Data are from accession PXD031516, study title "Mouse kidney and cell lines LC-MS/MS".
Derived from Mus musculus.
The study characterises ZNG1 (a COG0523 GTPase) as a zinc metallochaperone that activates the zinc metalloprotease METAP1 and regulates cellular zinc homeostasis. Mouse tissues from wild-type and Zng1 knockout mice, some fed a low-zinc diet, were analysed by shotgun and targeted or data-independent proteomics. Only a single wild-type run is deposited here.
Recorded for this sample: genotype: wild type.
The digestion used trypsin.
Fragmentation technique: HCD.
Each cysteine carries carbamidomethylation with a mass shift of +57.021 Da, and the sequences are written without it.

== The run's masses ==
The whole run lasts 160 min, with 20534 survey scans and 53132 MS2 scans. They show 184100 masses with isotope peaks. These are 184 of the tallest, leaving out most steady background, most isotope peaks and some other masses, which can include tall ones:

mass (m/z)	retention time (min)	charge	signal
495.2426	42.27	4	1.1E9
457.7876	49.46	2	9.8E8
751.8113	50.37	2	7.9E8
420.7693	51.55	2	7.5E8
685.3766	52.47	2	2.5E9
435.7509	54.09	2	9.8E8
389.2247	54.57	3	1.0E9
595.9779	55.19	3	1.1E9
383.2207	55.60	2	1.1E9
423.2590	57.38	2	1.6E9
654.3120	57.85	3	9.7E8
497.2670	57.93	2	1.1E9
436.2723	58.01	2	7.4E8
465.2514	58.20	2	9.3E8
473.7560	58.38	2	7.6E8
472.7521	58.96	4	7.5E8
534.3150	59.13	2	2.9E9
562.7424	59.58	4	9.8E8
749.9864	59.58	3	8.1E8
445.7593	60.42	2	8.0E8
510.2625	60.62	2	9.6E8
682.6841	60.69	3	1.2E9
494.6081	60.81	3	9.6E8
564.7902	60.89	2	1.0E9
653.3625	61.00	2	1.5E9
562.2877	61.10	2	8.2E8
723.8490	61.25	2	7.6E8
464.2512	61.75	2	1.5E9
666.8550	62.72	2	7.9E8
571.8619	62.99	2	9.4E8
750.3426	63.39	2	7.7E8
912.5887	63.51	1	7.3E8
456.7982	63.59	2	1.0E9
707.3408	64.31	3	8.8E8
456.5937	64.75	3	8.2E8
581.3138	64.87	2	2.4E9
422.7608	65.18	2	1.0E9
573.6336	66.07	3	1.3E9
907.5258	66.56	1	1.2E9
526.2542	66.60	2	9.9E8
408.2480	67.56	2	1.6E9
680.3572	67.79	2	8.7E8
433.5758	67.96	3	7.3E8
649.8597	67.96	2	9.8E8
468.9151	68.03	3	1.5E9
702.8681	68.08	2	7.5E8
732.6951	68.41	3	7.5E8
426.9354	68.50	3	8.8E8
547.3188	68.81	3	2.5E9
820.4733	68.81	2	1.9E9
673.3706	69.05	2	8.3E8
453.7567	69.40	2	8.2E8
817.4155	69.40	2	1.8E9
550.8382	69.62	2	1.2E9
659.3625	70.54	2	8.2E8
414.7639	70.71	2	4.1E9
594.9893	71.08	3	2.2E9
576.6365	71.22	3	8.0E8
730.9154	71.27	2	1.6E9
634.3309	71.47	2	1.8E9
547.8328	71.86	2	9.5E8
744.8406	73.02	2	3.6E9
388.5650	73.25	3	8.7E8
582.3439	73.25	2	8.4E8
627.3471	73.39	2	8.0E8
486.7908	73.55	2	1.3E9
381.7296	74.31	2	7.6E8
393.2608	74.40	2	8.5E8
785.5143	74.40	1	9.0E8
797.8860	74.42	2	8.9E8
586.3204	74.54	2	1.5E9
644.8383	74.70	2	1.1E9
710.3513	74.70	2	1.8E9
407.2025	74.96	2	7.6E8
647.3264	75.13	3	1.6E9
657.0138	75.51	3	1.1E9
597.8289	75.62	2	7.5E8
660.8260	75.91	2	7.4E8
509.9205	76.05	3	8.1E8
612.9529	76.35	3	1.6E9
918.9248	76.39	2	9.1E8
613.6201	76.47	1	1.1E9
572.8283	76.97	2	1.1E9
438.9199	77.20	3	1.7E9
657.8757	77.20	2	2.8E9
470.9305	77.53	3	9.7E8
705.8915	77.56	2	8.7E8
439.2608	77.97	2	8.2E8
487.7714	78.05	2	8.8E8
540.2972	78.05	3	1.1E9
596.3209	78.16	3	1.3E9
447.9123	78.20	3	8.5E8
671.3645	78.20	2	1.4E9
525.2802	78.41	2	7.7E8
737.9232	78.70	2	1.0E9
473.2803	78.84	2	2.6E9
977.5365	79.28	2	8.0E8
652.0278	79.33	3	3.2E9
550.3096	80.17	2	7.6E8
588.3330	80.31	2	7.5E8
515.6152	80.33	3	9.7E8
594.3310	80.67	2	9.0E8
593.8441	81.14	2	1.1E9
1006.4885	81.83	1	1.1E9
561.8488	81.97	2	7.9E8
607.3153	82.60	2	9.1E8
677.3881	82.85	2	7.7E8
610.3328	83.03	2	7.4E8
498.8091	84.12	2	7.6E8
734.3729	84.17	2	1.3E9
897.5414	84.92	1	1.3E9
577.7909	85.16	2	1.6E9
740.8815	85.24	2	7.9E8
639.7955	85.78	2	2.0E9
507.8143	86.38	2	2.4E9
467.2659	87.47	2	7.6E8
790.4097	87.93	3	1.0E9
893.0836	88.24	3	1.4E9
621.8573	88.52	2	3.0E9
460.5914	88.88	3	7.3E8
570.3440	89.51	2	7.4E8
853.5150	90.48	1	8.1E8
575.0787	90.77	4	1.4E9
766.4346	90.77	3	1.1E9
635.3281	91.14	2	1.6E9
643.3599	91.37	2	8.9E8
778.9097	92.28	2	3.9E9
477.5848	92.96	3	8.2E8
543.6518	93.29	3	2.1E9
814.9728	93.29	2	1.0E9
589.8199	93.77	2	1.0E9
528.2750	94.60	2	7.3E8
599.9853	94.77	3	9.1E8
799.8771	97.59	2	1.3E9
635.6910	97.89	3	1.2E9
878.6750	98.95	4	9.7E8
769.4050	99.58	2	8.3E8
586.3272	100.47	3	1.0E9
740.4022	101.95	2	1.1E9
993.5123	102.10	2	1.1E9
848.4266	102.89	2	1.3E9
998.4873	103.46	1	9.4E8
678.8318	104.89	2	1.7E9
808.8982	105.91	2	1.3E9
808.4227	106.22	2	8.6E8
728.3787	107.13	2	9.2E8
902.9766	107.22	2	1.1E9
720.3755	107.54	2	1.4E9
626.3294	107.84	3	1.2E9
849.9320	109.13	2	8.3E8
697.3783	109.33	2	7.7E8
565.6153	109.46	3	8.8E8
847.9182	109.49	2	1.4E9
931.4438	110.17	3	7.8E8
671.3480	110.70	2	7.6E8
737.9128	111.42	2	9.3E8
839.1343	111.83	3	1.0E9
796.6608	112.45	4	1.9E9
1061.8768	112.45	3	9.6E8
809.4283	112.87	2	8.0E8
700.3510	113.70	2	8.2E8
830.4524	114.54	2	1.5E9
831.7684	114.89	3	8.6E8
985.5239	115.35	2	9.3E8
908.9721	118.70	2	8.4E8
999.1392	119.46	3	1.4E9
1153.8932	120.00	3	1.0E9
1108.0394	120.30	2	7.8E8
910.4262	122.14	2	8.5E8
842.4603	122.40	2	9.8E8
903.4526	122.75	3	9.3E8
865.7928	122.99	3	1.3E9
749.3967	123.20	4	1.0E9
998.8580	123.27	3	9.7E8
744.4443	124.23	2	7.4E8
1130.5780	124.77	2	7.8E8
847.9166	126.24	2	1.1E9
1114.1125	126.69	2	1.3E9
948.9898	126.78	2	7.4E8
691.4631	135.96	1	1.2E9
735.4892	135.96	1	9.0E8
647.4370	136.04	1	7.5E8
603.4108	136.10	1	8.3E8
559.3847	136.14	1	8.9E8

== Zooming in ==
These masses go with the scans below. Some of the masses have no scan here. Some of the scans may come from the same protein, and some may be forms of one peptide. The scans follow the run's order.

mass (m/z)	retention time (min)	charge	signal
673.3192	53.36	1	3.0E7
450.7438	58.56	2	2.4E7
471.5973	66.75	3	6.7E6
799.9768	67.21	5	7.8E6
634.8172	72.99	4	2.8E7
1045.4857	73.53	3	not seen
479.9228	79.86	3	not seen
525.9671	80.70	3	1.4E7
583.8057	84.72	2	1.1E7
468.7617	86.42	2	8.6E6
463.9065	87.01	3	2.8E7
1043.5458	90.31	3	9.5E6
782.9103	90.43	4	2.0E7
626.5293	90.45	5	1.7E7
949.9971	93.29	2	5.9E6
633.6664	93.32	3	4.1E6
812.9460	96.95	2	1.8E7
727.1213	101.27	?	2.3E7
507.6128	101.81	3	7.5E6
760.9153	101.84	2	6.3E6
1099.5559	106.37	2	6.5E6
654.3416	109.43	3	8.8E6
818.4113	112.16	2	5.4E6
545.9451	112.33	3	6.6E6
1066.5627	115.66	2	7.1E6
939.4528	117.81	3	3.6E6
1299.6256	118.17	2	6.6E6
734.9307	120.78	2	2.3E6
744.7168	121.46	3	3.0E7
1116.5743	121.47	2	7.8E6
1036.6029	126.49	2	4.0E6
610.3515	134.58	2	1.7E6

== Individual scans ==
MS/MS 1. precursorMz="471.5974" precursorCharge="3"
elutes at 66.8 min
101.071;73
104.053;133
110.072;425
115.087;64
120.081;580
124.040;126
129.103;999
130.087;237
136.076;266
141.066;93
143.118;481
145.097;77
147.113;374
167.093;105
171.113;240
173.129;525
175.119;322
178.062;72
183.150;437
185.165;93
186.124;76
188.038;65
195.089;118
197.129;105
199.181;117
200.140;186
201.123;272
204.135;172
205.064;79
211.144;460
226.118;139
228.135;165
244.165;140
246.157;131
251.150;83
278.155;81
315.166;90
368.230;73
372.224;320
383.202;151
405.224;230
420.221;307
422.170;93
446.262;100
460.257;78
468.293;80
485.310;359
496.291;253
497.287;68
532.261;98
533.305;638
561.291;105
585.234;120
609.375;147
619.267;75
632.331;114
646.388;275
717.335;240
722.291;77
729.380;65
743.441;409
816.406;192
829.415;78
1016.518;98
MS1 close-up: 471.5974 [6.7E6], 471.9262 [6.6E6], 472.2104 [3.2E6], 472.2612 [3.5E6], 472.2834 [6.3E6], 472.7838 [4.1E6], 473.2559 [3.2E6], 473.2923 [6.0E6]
Best match: RPELLTAADLEGK (90%)
Peak assignments:
| m/z | ion |
|---|---|
| 129.103 | y1-H2O |
| 130.087 | y1-NH3 |
| 147.113 | y1 |
| 167.093 | y3^2+ |
| 186.124 | y2-H2O |
| 204.135 | y2 |
| 315.166 | y3-H2O |
| 383.202 | b3 |
| 446.262 | y4 |
| 468.293 | a4 |
| 496.291 | b4 |
| 561.291 | y5 |
| 609.375 | b5 |
| 632.331 | y6 |

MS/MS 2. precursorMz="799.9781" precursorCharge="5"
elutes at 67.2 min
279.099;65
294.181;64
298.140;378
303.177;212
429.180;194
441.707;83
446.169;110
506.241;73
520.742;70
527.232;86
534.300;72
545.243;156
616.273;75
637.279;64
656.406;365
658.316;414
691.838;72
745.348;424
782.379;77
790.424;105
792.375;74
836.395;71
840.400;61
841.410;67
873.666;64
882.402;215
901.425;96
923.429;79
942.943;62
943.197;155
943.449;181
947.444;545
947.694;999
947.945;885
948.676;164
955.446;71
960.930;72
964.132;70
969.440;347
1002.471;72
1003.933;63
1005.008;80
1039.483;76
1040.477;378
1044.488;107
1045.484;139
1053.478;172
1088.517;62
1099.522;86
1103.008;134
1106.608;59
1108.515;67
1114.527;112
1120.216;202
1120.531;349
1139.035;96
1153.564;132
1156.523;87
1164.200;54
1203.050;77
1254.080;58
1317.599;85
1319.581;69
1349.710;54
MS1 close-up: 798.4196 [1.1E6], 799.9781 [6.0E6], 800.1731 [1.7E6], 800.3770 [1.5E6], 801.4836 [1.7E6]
Best match: AHPAEMPKEDSTTFANREDSVVAETQLASHSPEEQR via the M+1 peak (30%) or AHPAEMPKEDSTTFAN[+0.9840]REDSVVAETQLASHSPEEQR (5%)
Peak assignments, assuming the first:
| m/z | ion |
|---|---|
| 298.140 | internal PAE |
| 303.177 | y2 |
| 429.180 | internal PAEM |
| 441.707 | y7^2+ |
| 506.241 | b5 |
| 520.742 | y9^2+ |
| 545.243 | b10-NH3^2+ |
| 637.279 | b6 |
| 658.316 | y5 |
| 691.838 | y12^2+ |
| 745.348 | y6 |
| 841.410 | y15^2+ |
| 882.402 | y7 |
| 969.440 | y8 |
| 1040.477 | y9 |
| 1153.564 | y10 |

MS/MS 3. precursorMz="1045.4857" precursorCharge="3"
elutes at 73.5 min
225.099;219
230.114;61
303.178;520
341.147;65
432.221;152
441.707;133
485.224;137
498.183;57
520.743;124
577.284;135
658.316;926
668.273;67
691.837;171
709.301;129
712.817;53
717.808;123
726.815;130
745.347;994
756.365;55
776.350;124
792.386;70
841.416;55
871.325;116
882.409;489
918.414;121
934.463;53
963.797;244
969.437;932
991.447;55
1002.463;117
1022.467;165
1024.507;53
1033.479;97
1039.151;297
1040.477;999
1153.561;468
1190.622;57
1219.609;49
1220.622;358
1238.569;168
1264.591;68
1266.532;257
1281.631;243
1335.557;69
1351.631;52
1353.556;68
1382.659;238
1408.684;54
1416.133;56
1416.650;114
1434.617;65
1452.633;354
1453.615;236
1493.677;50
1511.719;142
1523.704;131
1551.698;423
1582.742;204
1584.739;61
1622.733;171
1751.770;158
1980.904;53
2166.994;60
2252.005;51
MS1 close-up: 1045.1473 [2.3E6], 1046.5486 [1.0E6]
Best match: EDSTTFANREDSVVAETQLASHSPEEQR via the M+1 peak (99%)
Peak assignments:
| m/z | ion |
|---|---|
| 225.099 | internal SH |
| 230.114 | internal TQ |
| 303.178 | y2 |
| 432.221 | y3 |
| 441.707 | y7^2+ |
| 485.224 | y8^2+ |
| 520.743 | y9^2+ |
| 577.284 | y10^2+ |
| 658.316 | y5 |
| 668.273 | b12-H2O^2+ |
| 691.837 | y12^2+ |
| 717.808 | b13-H2O^2+ |
| 726.815 | b13^2+ |
| 745.347 | y6 |
| 756.365 | y13^2+ |
| 776.350 | b14^2+ |
| 841.416 | y15^2+ |
| 882.409 | y7 |
| 918.414 | b17-NH3^2+ |
| 934.463 | y17^2+ |
| 963.797 | y26^3+ |
| 969.437 | y8 |
| 1022.467 | b9 |
| 1039.151 | precursor-H2O^3+ |
| 1040.477 | y9 |
| 1153.561 | y10 |
| 1238.569 | b23^2+ |
| 1264.591 | y11-NH3 |
| 1266.532 | b11 |
| 1281.631 | y11 |
| 1335.557 | b12-H2O |
| 1351.631 | b25^2+ |
| 1353.556 | b12 |
| 1382.659 | y12 |
| 1416.133 | b26^2+ |
| 1434.617 | b13-H2O |
| 1452.633 | b13 |
| 1511.719 | y13 |
| 1523.704 | a14 |
| 1551.698 | b14 |
| 1582.742 | y14 |
| 1622.733 | b15 |
| 1751.770 | b16 |
| 1980.904 | b18 |

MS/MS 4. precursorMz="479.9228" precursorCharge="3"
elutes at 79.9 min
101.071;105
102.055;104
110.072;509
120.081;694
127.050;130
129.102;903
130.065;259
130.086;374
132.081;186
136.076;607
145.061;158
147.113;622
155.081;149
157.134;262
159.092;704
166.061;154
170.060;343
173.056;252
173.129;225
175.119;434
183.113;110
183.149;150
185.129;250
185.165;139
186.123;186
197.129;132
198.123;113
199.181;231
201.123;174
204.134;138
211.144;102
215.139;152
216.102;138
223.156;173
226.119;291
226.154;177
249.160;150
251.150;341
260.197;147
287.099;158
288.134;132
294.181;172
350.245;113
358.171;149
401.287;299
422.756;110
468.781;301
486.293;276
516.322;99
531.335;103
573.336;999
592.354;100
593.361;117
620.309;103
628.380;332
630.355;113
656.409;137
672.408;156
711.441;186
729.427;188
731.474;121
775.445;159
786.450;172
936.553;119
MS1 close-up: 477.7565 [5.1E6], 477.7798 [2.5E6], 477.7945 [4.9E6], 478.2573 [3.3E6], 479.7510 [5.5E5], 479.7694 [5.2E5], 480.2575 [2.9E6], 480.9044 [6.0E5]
Best match: WEWPGAPKPLEK (90%)
Peak assignments:
| m/z | ion |
|---|---|
| 102.055 | E immonium |
| 129.102 | y1-H2O |
| 130.086 | y1-NH3 |
| 147.113 | y1 |
| 159.092 | W immonium |
| 288.134 | a2 |
| 468.781 | y9^2+ |
| 486.293 | y4 |
| 711.441 | y6 |
| 936.553 | y9 |

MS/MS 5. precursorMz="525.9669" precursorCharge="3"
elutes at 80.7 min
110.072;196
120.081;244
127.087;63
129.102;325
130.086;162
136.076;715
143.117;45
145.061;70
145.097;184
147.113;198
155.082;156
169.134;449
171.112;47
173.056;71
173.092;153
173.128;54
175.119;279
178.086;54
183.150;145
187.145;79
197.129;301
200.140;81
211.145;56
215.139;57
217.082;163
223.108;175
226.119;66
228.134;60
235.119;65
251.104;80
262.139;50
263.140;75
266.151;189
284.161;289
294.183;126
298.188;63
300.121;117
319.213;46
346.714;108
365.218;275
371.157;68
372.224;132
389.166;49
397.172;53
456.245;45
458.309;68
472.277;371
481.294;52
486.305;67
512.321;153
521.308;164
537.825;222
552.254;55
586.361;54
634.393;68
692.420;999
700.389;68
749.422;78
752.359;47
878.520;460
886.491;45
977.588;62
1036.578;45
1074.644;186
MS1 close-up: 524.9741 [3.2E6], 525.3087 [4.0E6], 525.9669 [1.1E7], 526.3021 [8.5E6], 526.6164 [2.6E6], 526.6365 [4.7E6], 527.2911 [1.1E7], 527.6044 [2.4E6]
Best match: ATDTLPVSVPHVIAR (99%)
Peak assignments:
| m/z | ion |
|---|---|
| 110.072 | H immonium |
| 145.097 | a2 |
| 155.082 | b2-H2O |
| 173.092 | b2 |
| 175.119 | y1 |
| 266.151 | internal PVS-H2O |
| 284.161 | internal PVS |
| 298.188 | y5^2+ |
| 346.714 | y6^2+ |
| 371.157 | b4-H2O |
| 389.166 | b4 |
| 458.309 | y4 |
| 537.825 | y10^2+ |
| 692.420 | y6 |
| 878.520 | y8 |
| 977.588 | y9 |
| 1074.644 | y10 |

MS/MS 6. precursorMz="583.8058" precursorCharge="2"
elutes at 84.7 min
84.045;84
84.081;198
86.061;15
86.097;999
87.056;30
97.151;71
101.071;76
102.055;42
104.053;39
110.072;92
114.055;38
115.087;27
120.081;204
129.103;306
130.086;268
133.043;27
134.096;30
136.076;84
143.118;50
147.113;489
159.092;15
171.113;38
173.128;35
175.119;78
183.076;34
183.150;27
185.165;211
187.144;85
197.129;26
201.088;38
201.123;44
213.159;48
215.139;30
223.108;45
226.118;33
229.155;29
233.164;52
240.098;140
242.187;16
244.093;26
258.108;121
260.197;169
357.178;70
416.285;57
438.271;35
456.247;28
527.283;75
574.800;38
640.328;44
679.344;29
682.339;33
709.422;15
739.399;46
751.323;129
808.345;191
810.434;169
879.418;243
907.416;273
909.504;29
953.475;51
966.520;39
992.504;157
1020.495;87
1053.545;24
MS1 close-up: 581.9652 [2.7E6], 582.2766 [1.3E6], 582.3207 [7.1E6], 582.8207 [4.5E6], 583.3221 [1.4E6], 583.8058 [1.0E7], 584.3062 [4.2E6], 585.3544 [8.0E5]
Best match: QDLHQQNRK (60%)
Peak assignments:
| m/z | ion |
|---|---|
| 84.045 | Q-NH3 immonium |
| 84.081 | K-NH3 immonium |
| 86.097 | L/I immonium |
| 87.056 | N immonium |
| 101.071 | a1 |
| 110.072 | H immonium |
| 129.103 | y1-H2O |
| 130.086 | y1-NH3 |
| 147.113 | y1 |
| 244.093 | b2 |
| 357.178 | b3 |
| 574.800 | precursor-H2O^2+ |
| 810.434 | y6 |
| 992.504 | a8 |
| 1020.495 | b8 |

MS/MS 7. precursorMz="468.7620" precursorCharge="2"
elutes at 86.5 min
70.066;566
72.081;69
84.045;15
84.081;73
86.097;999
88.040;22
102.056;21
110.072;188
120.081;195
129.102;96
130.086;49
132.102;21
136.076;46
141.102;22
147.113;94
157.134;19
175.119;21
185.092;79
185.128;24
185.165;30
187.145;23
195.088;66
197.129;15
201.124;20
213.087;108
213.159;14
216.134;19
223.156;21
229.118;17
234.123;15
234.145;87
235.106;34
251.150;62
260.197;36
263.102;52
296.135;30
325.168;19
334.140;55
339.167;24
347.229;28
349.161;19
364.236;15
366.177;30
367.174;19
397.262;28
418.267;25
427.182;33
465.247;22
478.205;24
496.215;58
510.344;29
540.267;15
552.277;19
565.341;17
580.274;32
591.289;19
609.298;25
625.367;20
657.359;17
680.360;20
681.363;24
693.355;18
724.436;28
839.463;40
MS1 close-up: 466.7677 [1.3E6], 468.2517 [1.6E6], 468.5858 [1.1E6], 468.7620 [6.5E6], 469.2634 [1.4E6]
Best match: SLQNFSLK (90%)
Peak assignments:
| m/z | ion |
|---|---|
| 84.045 | Q-NH3 immonium |
| 84.081 | K-NH3 immonium |
| 86.097 | L/I immonium |
| 120.081 | F immonium |
| 129.102 | y1-H2O |
| 130.086 | y1-NH3 |
| 147.113 | y1 |
| 201.124 | b2 |
| 260.197 | y2 |
| 347.229 | y3 |
Further peaks fit a co-eluting peptide: GHTAEILDFALSK [z=3] - b2 195.088, y2 234.145, b3 296.135, b4 367.174, y4 418.267, b5 496.215, b6 609.298, y6 680.360

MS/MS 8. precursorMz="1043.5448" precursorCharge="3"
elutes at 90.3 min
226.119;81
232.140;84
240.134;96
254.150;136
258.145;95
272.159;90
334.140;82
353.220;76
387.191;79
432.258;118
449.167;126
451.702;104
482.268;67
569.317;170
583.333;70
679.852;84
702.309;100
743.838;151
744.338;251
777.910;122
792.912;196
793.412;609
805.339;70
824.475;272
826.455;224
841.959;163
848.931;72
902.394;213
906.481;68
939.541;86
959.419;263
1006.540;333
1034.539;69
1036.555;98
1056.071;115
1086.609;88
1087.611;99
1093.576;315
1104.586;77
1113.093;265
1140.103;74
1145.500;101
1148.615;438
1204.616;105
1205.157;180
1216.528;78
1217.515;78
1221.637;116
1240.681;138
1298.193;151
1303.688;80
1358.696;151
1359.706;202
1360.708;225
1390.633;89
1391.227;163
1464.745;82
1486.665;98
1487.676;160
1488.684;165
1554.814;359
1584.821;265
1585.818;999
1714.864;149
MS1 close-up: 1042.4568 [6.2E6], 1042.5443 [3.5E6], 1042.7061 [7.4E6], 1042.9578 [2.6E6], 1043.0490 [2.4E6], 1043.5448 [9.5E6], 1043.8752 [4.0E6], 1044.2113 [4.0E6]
Best match: SIFGEDALANVSIEKPVHQGPDAAVTGHIR (99%)
Peak assignments:
| m/z | ion |
|---|---|
| 240.134 | internal VTG-H2O |
| 254.150 | internal AVT-H2O |
| 258.145 | internal VTG |
| 272.159 | internal AVT |
| 334.140 | internal FGE |
| 449.167 | internal FGED |
| 583.333 | y5 |
| 679.852 | y13^2+ |
| 702.309 | b7-H2O |
| 777.910 | y15^2+ |
| 824.475 | y8 |
| 841.959 | y16^2+ |
| 906.481 | y17^2+ |
| 1006.540 | y19^2+ |
| 1036.555 | y10 |
| 1056.071 | y20^2+ |
| 1093.576 | y11 |
| 1104.586 | y21-NH3^2+ |
| 1113.093 | y21^2+ |
| 1140.103 | y22-NH3^2+ |
| 1148.615 | y22^2+ |
| 1204.616 | y12-NH3 |
| 1205.157 | y23^2+ |
| 1221.637 | y12 |
| 1240.681 | y24^2+ |
| 1298.193 | y25^2+ |
| 1358.696 | y13 |
| 1359.706 | y13 iso1 |
| 1360.708 | y13 iso2 |
| 1391.227 | y27^2+ |
| 1464.745 | y28^2+ |
| 1554.814 | y15 |

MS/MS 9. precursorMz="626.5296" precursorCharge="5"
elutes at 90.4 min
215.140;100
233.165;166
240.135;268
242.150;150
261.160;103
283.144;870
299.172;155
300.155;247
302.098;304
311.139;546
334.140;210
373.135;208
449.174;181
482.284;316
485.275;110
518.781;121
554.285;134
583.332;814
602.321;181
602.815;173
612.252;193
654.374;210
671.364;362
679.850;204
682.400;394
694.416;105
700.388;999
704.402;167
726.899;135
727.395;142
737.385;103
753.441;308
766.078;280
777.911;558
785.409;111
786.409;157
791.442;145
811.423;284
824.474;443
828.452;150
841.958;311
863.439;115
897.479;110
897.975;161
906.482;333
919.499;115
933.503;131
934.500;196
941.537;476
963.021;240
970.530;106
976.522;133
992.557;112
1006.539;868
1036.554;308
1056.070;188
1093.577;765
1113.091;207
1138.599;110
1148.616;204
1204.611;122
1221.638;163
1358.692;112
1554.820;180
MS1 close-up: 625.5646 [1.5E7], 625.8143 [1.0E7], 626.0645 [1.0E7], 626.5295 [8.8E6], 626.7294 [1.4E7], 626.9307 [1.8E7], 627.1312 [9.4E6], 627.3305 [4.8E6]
Same neutral mass as scan 8, in a different charge state and at about the same time. The peaks in common include that scan's y15, y15^2+, y16^2+, y17^2+, y19^2+, y20^2+, y21^2+ and y22^2+.
Best match: SIFGEDALANVSIEKPVHQGPDAAVTGHIR (99%)
Peak assignments:
| m/z | ion |
|---|---|
| 233.165 | internal IF-CO |
| 242.150 | internal AAV |
| 261.160 | internal IF |
| 299.172 | internal LAN |
| 300.155 | internal DAL |
| 302.098 | internal GED |
| 334.140 | internal FGE |
| 373.135 | internal GEDA |
| 482.284 | y4 |
| 518.781 | y10^2+ |
| 583.332 | y5 |
| 602.321 | y12-H2O^2+ |
| 671.364 | y19^3+ |
| 679.850 | y13^2+ |
| 682.400 | y6 |
| 753.441 | y7 |
| 766.078 | y22^3+ |
| 777.911 | y15^2+ |
| 824.474 | y8 |
| 841.958 | y16^2+ |
| 897.479 | y17-H2O^2+ |
| 897.975 | y17-NH3^2+ |
| 906.482 | y17^2+ |
| 963.021 | y18^2+ |
| 1006.539 | y19^2+ |
| 1036.554 | y10 |
| 1056.070 | y20^2+ |
| 1093.577 | y11 |
| 1113.091 | y21^2+ |
| 1148.616 | y22^2+ |
| 1204.611 | y12-NH3 |
| 1221.638 | y12 |
| 1358.692 | y13 |
| 1554.820 | y15 |

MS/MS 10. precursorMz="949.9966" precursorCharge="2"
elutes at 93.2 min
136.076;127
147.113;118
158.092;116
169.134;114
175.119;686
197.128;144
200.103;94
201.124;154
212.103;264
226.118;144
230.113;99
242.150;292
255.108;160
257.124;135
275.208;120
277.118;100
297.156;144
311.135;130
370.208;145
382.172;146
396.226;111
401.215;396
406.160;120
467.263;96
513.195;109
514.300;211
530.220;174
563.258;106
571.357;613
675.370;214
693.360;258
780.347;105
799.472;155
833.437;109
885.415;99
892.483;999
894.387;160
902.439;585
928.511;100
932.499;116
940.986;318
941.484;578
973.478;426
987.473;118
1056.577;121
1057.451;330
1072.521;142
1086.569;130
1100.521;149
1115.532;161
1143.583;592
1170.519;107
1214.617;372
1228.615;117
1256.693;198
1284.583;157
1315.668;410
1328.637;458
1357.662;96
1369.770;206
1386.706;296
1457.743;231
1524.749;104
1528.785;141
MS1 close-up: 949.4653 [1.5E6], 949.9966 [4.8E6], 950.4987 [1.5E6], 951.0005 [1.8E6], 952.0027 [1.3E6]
Best match: DREEISLQEVEPVISR (99%)
Peak assignments:
| m/z | ion |
|---|---|
| 158.092 | y1-NH3 |
| 175.119 | y1 |
| 255.108 | b2-NH3 |
| 513.195 | b4-NH3 |
| 530.220 | b4 |
| 571.357 | y5 |
| 799.472 | y7 |
| 892.483 | y15^2+ |
| 928.511 | y8 |
| 940.986 | precursor-H2O^2+ |
| 941.484 | precursor-NH3^2+ |
| 1056.577 | y9 |
| 1072.521 | a9 |
| 1100.521 | b9 |
| 1256.693 | y11 |
| 1328.637 | b11 |
| 1369.770 | y12 |
| 1524.749 | b13 |
Further peaks fit a co-eluting peptide: YTFEEIQQETDIPER [z=2] - y3 401.215, y4 514.300, y8 987.473, y9 1115.532, y10 1228.615, y11 1357.662

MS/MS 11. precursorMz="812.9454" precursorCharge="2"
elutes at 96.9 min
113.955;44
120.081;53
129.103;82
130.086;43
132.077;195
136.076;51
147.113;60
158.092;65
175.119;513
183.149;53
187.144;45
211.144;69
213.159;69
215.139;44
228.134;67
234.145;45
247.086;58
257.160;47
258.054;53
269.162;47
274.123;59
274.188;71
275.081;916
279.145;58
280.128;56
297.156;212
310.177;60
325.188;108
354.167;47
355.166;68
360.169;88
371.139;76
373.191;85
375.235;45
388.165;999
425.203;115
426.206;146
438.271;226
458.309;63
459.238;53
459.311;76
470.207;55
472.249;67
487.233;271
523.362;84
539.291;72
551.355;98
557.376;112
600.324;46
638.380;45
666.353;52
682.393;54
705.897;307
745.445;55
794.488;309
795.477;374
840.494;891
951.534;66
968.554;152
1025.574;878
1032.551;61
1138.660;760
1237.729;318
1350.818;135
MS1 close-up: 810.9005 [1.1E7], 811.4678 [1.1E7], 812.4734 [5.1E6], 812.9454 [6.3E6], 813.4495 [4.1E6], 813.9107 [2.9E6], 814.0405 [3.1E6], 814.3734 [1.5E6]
Best match: NCLVLGQPGEALVVR (99%)
Peak assignments:
| m/z | ion |
|---|---|
| 158.092 | y1-NH3 |
| 175.119 | y1 |
| 213.159 | internal LV |
| 247.086 | a2 |
| 257.160 | y2-NH3 |
| 258.054 | b2-NH3 |
| 274.123 | internal CL |
| 274.188 | y2 |
| 275.081 | b2 |
| 360.169 | a3 |
| 371.139 | b3-NH3 |
| 373.191 | internal CLV |
| 388.165 | b3 |
| 459.238 | a4 |
| 470.207 | b4-NH3 |
| 487.233 | b4 |
| 557.376 | y5 |
| 840.494 | y8 |
| 951.534 | y9-NH3 |
| 968.554 | y9 |
| 1025.574 | y10 |
| 1138.660 | y11 |
| 1237.729 | y12 |
| 1350.818 | y13 |

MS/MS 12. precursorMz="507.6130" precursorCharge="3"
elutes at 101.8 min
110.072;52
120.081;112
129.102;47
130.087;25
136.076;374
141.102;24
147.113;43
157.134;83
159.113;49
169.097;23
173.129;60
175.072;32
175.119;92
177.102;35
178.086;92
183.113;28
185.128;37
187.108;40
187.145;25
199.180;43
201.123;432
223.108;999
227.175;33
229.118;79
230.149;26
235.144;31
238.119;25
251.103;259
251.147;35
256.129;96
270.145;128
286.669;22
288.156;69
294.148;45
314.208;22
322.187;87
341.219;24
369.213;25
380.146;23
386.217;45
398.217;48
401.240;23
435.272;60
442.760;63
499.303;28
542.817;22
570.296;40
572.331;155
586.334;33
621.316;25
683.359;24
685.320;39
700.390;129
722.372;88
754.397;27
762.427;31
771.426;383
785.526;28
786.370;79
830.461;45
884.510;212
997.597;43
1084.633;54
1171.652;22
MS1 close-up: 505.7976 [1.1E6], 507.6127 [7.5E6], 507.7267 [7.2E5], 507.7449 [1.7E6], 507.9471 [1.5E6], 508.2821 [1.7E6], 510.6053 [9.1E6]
Best match: SYVSSLLAQHLFR (99%)
Peak assignments:
| m/z | ion |
|---|---|
| 110.072 | H immonium |
| 120.081 | F immonium |
| 136.076 | Y immonium |
| 157.134 | internal LA-CO |
| 159.113 | internal VS-CO |
| 169.097 | internal VS-H2O |
| 173.129 | internal SL-CO |
| 175.072 | internal SS |
| 175.119 | y1 |
| 183.113 | internal SL-H2O |
| 185.128 | internal LA |
| 187.108 | internal VS |
| 199.180 | internal LL-CO |
| 201.123 | internal SL |
| 223.108 | a2 |
| 227.175 | internal LL |
| 251.103 | b2 |
| 270.145 | internal SSL-H2O |
| 286.669 | y4^2+ |
| 288.156 | internal SSL |
| 314.208 | internal SLL |
| 322.187 | y2 |
| 386.217 | y6^2+ |
| 398.217 | internal HLF |
| 401.240 | internal SSLL |
| 435.272 | y3 |
| 442.760 | y7^2+ |
| 499.303 | y8^2+ |
| 542.817 | y9^2+ |
| 572.331 | y4 |
| 586.334 | y10^2+ |
| 683.359 | y5-NH3 |
| 700.390 | y5 |
| 754.397 | y6-NH3 |
| 771.426 | y6 |
| 884.510 | y7 |
| 997.597 | y8 |
| 1084.633 | y9 |
| 1171.652 | y10 |

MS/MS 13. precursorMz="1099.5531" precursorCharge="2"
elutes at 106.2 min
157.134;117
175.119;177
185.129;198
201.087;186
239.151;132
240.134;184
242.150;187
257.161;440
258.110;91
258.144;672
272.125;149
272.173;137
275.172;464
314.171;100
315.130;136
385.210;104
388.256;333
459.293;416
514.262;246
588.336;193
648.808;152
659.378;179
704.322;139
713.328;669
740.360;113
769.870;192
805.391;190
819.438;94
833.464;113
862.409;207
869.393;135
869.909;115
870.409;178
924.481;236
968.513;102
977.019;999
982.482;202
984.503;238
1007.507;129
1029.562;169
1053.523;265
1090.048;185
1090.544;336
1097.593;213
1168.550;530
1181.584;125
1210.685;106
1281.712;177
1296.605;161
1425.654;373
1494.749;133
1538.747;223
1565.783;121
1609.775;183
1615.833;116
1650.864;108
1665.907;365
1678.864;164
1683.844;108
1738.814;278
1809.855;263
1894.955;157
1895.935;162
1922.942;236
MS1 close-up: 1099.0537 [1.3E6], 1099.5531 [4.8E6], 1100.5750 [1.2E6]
Best match: EDIRPEEIADQELAEAIQK via the M+1 peak (90%)
Peak assignments:
| m/z | ion |
|---|---|
| 157.134 | internal IA-CO |
| 185.129 | internal IA |
| 201.087 | internal AE |
| 242.150 | internal IQ |
| 257.161 | y2-H2O |
| 258.110 | internal QE |
| 258.144 | y2-NH3 |
| 272.125 | internal AEA |
| 275.172 | y2 |
| 314.171 | internal EIA |
| 315.130 | internal ADQ |
| 385.210 | internal LAEA |
| 388.256 | y3 |
| 459.293 | y4 |
| 514.262 | b4 |
| 588.336 | y5 |
| 648.808 | b11^2+ |
| 659.378 | y6 |
| 704.322 | b12-H2O^2+ |
| 713.328 | b12^2+ |
| 740.360 | b6 |
| 769.870 | b13^2+ |
| 805.391 | b14^2+ |
| 869.393 | b7 |
| 869.909 | b15^2+ |
| 870.409 | b15^2+ iso1 |
| 968.513 | y17-NH3^2+ |
| 977.019 | y17^2+ |
| 982.482 | b8 |
| 1029.562 | y9 |
| 1053.523 | b9 |
| 1090.048 | precursor-H2O^2+ |
| 1090.544 | precursor-NH3^2+ |
| 1168.550 | b10 |
| 1296.605 | b11 |
| 1425.654 | b12 |
| 1538.747 | b13 |
| 1609.775 | b14 |
| 1683.844 | y15 |
| 1738.814 | b15 |
| 1809.855 | b16 |
| 1922.942 | b17 |

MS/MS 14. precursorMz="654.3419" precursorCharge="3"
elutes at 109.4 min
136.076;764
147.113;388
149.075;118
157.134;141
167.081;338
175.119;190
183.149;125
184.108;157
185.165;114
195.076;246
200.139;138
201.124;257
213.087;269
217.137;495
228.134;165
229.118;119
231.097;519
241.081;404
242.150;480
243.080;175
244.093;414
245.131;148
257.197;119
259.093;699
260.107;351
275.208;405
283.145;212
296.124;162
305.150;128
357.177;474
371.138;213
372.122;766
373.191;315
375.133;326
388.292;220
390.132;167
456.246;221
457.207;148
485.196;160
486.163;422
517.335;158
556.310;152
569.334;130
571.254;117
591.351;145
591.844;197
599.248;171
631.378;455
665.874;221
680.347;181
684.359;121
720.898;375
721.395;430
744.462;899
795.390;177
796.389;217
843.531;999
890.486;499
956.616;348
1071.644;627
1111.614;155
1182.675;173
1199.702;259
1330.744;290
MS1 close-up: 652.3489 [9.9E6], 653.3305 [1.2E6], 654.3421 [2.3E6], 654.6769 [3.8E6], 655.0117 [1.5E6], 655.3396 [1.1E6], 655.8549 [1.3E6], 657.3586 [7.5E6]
Best match: EEMLQMQDIVLNEIKK (99%)
Peak assignments:
| m/z | ion |
|---|---|
| 147.113 | y1 |
| 200.139 | internal LN-CO |
| 201.124 | internal DI-CO |
| 217.137 | internal ML-CO |
| 228.134 | internal LN |
| 229.118 | internal DI |
| 231.097 | a2 |
| 241.081 | b2-H2O |
| 242.150 | internal LQ |
| 244.093 | internal QD |
| 245.131 | internal ML |
| 257.197 | y2-H2O |
| 259.093 | b2 |
| 260.107 | internal QM |
| 275.208 | y2 |
| 357.177 | internal QDI |
| 372.122 | b3-H2O |
| 373.191 | internal MLQ |
| 375.133 | internal MQD |
| 388.292 | y3 |
| 390.132 | b3 |
| 456.246 | internal QDIV |
| 517.335 | y4 |
| 591.351 | y10-H2O^2+ |
| 591.844 | y10-NH3^2+ |
| 631.378 | y5 |
| 665.874 | y11^2+ |
| 720.898 | y12-H2O^2+ |
| 721.395 | y12-NH3^2+ |
| 744.462 | y6 |
| 843.531 | y7 |
| 956.616 | y8 |
| 1071.644 | y9 |
| 1182.675 | y10-NH3 |
| 1199.702 | y10 |
| 1330.744 | y11 |

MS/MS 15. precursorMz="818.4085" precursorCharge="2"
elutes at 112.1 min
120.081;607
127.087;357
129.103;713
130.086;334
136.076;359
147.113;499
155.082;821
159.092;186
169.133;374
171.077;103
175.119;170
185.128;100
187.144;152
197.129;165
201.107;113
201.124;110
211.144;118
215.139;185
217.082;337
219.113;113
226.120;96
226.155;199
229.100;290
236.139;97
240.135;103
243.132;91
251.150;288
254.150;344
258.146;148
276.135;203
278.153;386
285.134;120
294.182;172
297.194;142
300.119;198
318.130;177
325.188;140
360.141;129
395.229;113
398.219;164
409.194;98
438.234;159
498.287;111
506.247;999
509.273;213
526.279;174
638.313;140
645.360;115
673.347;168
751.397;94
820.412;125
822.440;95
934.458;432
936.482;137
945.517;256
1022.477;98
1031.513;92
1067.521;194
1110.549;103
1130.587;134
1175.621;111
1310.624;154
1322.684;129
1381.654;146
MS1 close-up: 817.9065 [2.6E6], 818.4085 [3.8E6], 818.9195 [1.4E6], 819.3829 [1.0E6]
Best match: FAGLHFFNPVPMMK (90%)
Peak assignments:
| m/z | ion |
|---|---|
| 120.081 | F immonium |
| 129.103 | y1-H2O |
| 130.086 | y1-NH3 |
| 147.113 | y1 |
| 219.113 | b2 |
| 276.135 | b3 |
| 278.153 | y2 |
| 294.182 | internal PVP |
| 360.141 | internal PMM |
| 398.219 | internal LHF |
| 409.194 | y3 |
| 506.247 | y4 |
| 526.279 | b5 |
| 673.347 | b6 |
| 820.412 | b7 |
| 934.458 | b8 |
| 1031.513 | b9 |
| 1110.549 | y9 |
| 1130.587 | b10 |
Further peaks fit a co-eluting peptide: GPVAGWMNALEAYQK [z=2] - b2 155.082, b3 254.150, b4 325.188, y3 438.234, y4 509.273, y5 638.313, y6 751.397, y7 822.440, y8 936.482, y9 1067.521, y11 1310.624, y12 1381.654

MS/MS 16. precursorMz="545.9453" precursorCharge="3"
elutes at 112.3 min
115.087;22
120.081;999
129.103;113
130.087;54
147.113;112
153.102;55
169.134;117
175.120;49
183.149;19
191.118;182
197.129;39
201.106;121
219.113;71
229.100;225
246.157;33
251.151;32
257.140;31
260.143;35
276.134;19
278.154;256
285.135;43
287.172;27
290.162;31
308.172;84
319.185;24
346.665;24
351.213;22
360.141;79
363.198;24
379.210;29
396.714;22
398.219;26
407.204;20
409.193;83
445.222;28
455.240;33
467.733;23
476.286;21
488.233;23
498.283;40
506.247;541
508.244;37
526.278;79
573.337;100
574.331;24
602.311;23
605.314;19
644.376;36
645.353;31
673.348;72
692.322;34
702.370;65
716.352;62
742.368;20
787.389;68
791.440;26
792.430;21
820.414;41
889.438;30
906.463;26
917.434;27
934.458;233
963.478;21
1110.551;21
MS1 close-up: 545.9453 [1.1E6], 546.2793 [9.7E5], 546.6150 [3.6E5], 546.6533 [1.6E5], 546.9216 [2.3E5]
The same neutral mass as scan 15, in a different charge state and at about the same time. Recurring here: scan 15's b6, b7, b8, y1, y2, y3, y4 and y9.
Best match: FAGLHFFNPVPMMK (99%)
Peak assignments:
| m/z | ion |
|---|---|
| 120.081 | F immonium |
| 129.103 | y1-H2O |
| 130.087 | y1-NH3 |
| 147.113 | y1 |
| 169.134 | internal PV-CO |
| 191.118 | a2 |
| 197.129 | internal PV |
| 201.106 | internal PM-CO |
| 219.113 | b2 |
| 229.100 | internal PM |
| 251.151 | internal LH |
| 257.140 | internal HF-CO |
| 260.143 | y2-H2O |
| 276.134 | b3 |
| 278.154 | y2 |
| 285.135 | internal HF |
| 308.172 | internal GLH |
| 360.141 | internal PMM |
| 379.210 | internal AGLH |
| 398.219 | internal LHF |
| 409.193 | y3 |
| 455.240 | internal GLHF |
| 467.733 | b8^2+ |
| 488.233 | y4-H2O |
| 498.283 | a5 |
| 506.247 | y4 |
| 526.278 | b5 |
| 605.314 | y5 |
| 645.353 | a6 |
| 673.348 | b6 |
| 702.370 | y6 |
| 820.414 | b7 |
| 906.463 | a8 |
| 917.434 | b8-NH3 |
| 934.458 | b8 |
| 963.478 | y8 |
| 1110.551 | y9 |

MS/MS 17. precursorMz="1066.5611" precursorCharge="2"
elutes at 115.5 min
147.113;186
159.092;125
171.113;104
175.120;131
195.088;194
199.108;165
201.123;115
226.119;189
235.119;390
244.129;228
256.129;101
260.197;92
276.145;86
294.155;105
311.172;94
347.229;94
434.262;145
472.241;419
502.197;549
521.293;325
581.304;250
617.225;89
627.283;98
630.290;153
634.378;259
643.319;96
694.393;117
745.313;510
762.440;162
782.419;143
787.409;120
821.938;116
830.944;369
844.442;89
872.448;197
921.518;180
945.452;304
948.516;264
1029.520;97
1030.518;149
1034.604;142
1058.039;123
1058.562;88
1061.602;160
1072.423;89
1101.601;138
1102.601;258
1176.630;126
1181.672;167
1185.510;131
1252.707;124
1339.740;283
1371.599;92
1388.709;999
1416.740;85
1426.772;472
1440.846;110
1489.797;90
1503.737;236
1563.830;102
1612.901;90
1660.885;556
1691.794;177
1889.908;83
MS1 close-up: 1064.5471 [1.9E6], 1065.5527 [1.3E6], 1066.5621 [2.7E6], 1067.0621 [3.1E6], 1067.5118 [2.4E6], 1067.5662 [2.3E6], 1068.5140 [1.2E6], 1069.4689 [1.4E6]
Best match: DLKDPHSSAFLNLIGYVSR (98%)
Peak assignments:
| m/z | ion |
|---|---|
| 175.120 | y1 |
| 201.123 | a2 |
| 472.241 | b4 |
| 581.304 | y5 |
| 694.393 | y6 |
| 782.419 | y14^2+ |
| 821.938 | y15-H2O^2+ |
| 830.944 | y15^2+ |
| 921.518 | y8 |
| 1034.604 | y9 |
| 1181.672 | y10 |
| 1252.707 | y11 |
| 1339.740 | y12 |
| 1426.772 | y13 |
| 1563.830 | y14 |
| 1660.885 | y15 |
Further peaks fit a co-eluting peptide: KDPTGMDPDDIWQLSSSLK [z=2] - y1 147.113, b2 244.129, y2 260.197, y3 347.229, y4 434.262, y5 521.293, b6 630.290, y6 634.378, y7 762.440, y8 948.516, y9 1061.602, b10 1072.423, y10 1176.630, b11 1185.510, b12 1371.599, y12 1388.709, y13 1503.737, y15 1691.794, y17 1889.908

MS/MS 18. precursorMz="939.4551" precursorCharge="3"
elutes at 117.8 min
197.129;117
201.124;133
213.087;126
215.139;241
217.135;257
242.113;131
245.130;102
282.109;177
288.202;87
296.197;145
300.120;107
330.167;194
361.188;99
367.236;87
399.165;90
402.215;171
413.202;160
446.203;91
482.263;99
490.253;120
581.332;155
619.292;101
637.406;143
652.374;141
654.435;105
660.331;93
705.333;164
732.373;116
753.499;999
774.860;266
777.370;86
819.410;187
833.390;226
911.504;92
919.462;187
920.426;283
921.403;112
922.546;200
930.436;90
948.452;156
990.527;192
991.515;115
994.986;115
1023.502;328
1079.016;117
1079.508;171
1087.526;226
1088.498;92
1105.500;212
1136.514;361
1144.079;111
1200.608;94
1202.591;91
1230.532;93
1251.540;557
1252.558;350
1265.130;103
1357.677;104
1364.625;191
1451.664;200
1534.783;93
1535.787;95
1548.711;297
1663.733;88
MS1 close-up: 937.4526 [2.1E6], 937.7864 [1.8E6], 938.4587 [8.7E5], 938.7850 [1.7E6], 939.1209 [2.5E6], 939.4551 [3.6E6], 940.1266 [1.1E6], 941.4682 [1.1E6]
Best match: unidentified

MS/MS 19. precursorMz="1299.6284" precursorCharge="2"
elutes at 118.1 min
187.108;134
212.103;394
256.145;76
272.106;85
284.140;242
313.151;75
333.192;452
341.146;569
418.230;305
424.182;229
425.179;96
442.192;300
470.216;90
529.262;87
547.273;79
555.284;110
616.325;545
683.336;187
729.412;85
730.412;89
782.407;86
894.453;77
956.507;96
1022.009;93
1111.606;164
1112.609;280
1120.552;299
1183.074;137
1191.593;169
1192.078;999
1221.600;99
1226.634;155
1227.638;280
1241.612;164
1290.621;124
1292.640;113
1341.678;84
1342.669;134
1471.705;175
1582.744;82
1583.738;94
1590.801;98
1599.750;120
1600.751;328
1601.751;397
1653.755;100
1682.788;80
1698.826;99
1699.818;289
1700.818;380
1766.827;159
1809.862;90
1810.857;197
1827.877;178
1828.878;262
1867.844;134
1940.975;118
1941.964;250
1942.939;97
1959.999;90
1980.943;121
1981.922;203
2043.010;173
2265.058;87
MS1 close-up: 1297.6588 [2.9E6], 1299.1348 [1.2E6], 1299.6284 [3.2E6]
Best match: GTMAPSFSSAAGQLATPESFIEPSSK (90%)
Peak assignments:
| m/z | ion |
|---|---|
| 272.106 | b3-H2O |
| 418.230 | y4 |
| 529.262 | y5-H2O |
| 547.273 | y5 |
| 894.453 | y8 |
| 1120.552 | y10 |
| 1221.600 | y11 |
| 1290.621 | precursor-H2O^2+ |
| 1292.640 | y12 |
| 1590.801 | y15 |

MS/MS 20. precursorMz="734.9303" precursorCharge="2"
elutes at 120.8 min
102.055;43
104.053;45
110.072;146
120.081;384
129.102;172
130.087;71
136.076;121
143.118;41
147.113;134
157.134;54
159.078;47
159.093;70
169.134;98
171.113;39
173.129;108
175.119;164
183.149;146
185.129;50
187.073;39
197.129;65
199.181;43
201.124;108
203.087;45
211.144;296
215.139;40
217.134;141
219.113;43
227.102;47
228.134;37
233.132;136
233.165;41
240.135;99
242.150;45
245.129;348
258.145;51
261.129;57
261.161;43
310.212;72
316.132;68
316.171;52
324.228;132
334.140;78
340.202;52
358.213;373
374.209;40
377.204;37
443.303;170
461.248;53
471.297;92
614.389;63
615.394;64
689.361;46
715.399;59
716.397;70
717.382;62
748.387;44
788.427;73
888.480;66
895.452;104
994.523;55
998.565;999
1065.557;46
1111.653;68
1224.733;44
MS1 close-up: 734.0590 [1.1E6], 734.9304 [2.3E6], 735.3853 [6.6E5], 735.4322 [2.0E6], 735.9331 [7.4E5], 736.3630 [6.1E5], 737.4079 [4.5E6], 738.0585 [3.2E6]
Best match: FPLIPIVVEQTGR (99%)
Peak assignments:
| m/z | ion |
|---|---|
| 102.055 | E immonium |
| 120.081 | F immonium |
| 159.078 | internal TG |
| 175.119 | y1 |
| 183.149 | internal PL-CO |
| 211.144 | internal PL |
| 217.134 | a2 |
| 245.129 | b2 |
| 310.212 | internal PIV |
| 324.228 | internal PLI |
| 340.202 | b3-H2O |
| 358.213 | b3 |
| 443.303 | a4 |
| 461.248 | y4 |
| 471.297 | b4 |
| 689.361 | y6 |
| 788.427 | y7 |
| 998.565 | y9 |
| 1111.653 | y10 |
| 1224.733 | y11 |

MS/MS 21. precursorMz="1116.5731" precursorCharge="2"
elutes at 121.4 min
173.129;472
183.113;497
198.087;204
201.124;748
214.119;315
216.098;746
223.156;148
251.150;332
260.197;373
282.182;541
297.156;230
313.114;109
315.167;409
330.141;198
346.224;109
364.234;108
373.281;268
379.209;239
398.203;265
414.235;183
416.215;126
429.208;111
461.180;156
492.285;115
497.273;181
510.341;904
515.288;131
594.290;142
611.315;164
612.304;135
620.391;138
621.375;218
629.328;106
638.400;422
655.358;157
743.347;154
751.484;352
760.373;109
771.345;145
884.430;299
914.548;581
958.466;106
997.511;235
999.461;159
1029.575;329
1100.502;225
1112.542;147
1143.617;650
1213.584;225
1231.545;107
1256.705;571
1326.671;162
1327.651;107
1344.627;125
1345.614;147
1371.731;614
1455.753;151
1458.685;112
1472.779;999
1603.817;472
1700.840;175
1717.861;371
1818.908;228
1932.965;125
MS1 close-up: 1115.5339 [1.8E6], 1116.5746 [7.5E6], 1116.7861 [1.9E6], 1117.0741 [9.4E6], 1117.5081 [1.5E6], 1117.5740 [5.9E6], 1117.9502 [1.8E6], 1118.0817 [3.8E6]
Best match: VTVNTNMTDLNDYLQHILK (99%)
Peak assignments:
| m/z | ion |
|---|---|
| 173.129 | a2 |
| 183.113 | b2-H2O |
| 198.087 | internal NT-H2O |
| 201.124 | b2 |
| 214.119 | internal VN |
| 216.098 | internal NT |
| 223.156 | internal HI-CO |
| 251.150 | internal HI |
| 260.197 | y2 |
| 282.182 | b3-H2O |
| 297.156 | internal TVN-H2O |
| 315.167 | internal TVN |
| 330.141 | internal NTN |
| 364.234 | internal HIL |
| 373.281 | y3 |
| 379.209 | internal LQH |
| 414.235 | b4 |
| 416.215 | internal TVNT |
| 429.208 | internal VNTN |
| 461.180 | internal NTNM |
| 497.273 | b5-H2O |
| 510.341 | y4 |
| 515.288 | b5 |
| 611.315 | b6-H2O |
| 612.304 | b6-NH3 |
| 621.375 | y5-NH3 |
| 629.328 | b6 |
| 638.400 | y5 |
| 743.347 | b7-NH3 |
| 751.484 | y6 |
| 760.373 | b7 |
| 914.548 | y7 |
| 958.466 | y16-NH3^2+ |
| 1029.575 | y8 |
| 1143.617 | y9 |
| 1256.705 | y10 |
| 1371.731 | y11 |
| 1455.753 | y12-NH3 |
| 1472.779 | y12 |
| 1603.817 | y13 |
| 1700.840 | y14-NH3 |
| 1717.861 | y14 |
| 1818.908 | y15 |
| 1932.965 | y16 |

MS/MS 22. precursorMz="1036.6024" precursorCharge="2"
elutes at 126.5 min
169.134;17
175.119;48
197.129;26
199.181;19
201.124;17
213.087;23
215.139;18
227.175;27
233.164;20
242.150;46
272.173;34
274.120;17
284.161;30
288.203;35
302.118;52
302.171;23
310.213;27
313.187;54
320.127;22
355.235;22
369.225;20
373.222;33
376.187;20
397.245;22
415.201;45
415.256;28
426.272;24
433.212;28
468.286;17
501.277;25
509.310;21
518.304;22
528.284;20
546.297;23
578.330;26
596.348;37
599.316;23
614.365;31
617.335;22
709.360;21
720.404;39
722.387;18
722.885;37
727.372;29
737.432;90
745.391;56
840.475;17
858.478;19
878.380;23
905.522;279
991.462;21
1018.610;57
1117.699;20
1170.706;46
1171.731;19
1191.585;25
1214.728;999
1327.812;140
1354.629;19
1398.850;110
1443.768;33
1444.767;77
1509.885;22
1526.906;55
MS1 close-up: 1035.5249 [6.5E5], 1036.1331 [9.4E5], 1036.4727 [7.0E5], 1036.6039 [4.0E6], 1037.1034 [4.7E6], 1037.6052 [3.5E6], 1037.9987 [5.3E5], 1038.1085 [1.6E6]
Best match: MSTLLQALPVLPAPPAVTPR (99%)
Peak assignments:
| m/z | ion |
|---|---|
| 169.134 | internal PV-CO |
| 175.119 | y1 |
| 197.129 | internal PV |
| 199.181 | internal LL-CO |
| 201.124 | internal VT |
| 215.139 | internal TL |
| 227.175 | internal LL |
| 242.150 | internal LQ |
| 272.173 | y2 |
| 284.161 | internal STL-H2O |
| 302.118 | b3-H2O |
| 302.171 | internal STL |
| 310.213 | internal LPV |
| 313.187 | internal LQA |
| 320.127 | b3 |
| 355.235 | internal LLQ |
| 373.222 | y3 |
| 415.201 | b4-H2O |
| 415.256 | internal STLL |
| 426.272 | internal LLQA |
| 433.212 | b4 |
| 518.304 | a5 |
| 528.284 | b5-H2O |
| 546.297 | b5 |
| 720.404 | y7-NH3 |
| 737.432 | y7 |
| 745.391 | b7 |
| 858.478 | b8 |
| 905.522 | y9 |
| 1018.610 | y10 |
| 1214.728 | y12 |
| 1327.812 | y13 |
| 1398.850 | y14 |
| 1509.885 | y15-NH3 |
| 1526.906 | y15 |

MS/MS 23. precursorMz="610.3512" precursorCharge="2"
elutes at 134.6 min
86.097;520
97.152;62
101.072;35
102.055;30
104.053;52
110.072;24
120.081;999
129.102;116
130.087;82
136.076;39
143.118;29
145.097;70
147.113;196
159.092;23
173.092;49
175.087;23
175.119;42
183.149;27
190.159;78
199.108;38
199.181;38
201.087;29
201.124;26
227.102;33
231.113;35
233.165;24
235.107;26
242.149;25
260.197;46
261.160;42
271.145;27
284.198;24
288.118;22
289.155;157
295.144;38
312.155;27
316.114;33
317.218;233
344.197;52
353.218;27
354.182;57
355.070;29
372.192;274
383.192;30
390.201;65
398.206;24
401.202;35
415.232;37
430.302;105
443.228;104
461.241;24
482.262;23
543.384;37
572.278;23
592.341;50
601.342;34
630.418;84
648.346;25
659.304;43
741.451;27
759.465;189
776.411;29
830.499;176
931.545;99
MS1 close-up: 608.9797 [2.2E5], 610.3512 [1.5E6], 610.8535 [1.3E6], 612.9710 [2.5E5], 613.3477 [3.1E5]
Best match: [+27.9949]-LFTAESLIGLK (85%)
Peak assignments:
| m/z | ion |
|---|---|
| 86.097 | L/I immonium |
| 102.055 | E immonium |
| 120.081 | F immonium |
| 129.102 | y1-H2O |
| 130.087 | y1-NH3 |
| 145.097 | internal TA-CO |
| 147.113 | y1 |
| 173.092 | internal TA |
| 201.087 | internal AE |
| 201.124 | internal SL |
| 260.197 | y2 |
| 261.160 | a2 |
| 271.145 | b2-H2O |
| 284.198 | internal LIG |
| 288.118 | internal AES |
| 289.155 | b2 |
| 317.218 | y3 |
| 372.192 | b3-H2O |
| 390.201 | b3 |
| 401.202 | internal AESL |
| 430.302 | y4 |
| 443.228 | b4-H2O |
| 461.241 | b4 |
| 543.384 | y5 |
| 601.342 | precursor-H2O^2+ |
| 630.418 | y6 |
| 659.304 | b6-H2O |
| 741.451 | y7-H2O |
| 759.465 | y7 |
| 830.499 | y8 |
| 931.545 | y9 |

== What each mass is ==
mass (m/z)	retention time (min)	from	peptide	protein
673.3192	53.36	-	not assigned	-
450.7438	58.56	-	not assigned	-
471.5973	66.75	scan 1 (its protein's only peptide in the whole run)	RPELLTAADLEGK	Prmt7 (rests on one peptide)
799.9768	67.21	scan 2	AHPAEMPKEDSTTFANREDSVVAETQLASHSPEEQR via the M+1 peak (only a guess)	Lmo7, if the peptide is right
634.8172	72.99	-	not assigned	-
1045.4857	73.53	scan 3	EDSTTFANREDSVVAETQLASHSPEEQR via the M+1 peak	Lmo7
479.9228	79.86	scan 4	WEWPGAPKPLEK	Fhip2a
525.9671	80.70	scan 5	ATDTLPVSVPHVIAR	Actr8
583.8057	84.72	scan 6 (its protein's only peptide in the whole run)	QDLHQQNRK (uncertain)	Emp2, if the peptide is right (rests on one peptide)
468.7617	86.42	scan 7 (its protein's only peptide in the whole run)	SLQNFSLK	Mroh5 (rests on one peptide)
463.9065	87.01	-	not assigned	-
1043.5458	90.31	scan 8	SIFGEDALANVSIEKPVHQGPDAAVTGHIR	Copb1
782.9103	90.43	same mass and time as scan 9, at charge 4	SIFGEDALANVSIEKPVHQGPDAAVTGHIR	Copb1
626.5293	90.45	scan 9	SIFGEDALANVSIEKPVHQGPDAAVTGHIR	Copb1
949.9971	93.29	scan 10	DREEISLQEVEPVISR	Tor2a
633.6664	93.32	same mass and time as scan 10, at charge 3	DREEISLQEVEPVISR	Tor2a
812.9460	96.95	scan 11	NCLVLGQPGEALVVR	Tk1
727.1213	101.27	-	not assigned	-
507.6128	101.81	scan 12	SYVSSLLAQHLFR	Tor2a
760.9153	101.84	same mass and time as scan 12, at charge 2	SYVSSLLAQHLFR	Tor2a
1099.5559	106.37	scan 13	EDIRPEEIADQELAEAIQK via the M+1 peak	Ddi2
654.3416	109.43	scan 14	EEMLQMQDIVLNEIKK	Polb
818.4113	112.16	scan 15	FAGLHFFNPVPMMK	Hadh
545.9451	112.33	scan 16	FAGLHFFNPVPMMK	Hadh
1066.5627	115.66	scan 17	DLKDPHSSAFLNLIGYVSR	Blvra
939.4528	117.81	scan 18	not assigned	-
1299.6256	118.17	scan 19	GTMAPSFSSAAGQLATPESFIEPSSK	Dcp1a
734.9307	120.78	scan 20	FPLIPIVVEQTGR	Clpp
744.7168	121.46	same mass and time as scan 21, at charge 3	VTVNTNMTDLNDYLQHILK	Copb1
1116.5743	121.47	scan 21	VTVNTNMTDLNDYLQHILK	Copb1
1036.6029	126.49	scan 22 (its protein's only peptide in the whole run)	MSTLLQALPVLPAPPAVTPR	Trim65 (rests on one peptide)
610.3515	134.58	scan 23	[+27.9949]-LFTAESLIGLK	Arcn1

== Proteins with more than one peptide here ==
- Scans 8, 9 and 21: 2 peptides of Coatomer subunit beta (Copb1, Q9JIF7). These scans cover residues 853-871 and 899-928 of its 953 residues.
- Scans 10 and 12: 2 peptides of Torsin-2A (Tor2a, Q8R1J9). These scans cover residues 100-112 and 218-233 of its 321 residues.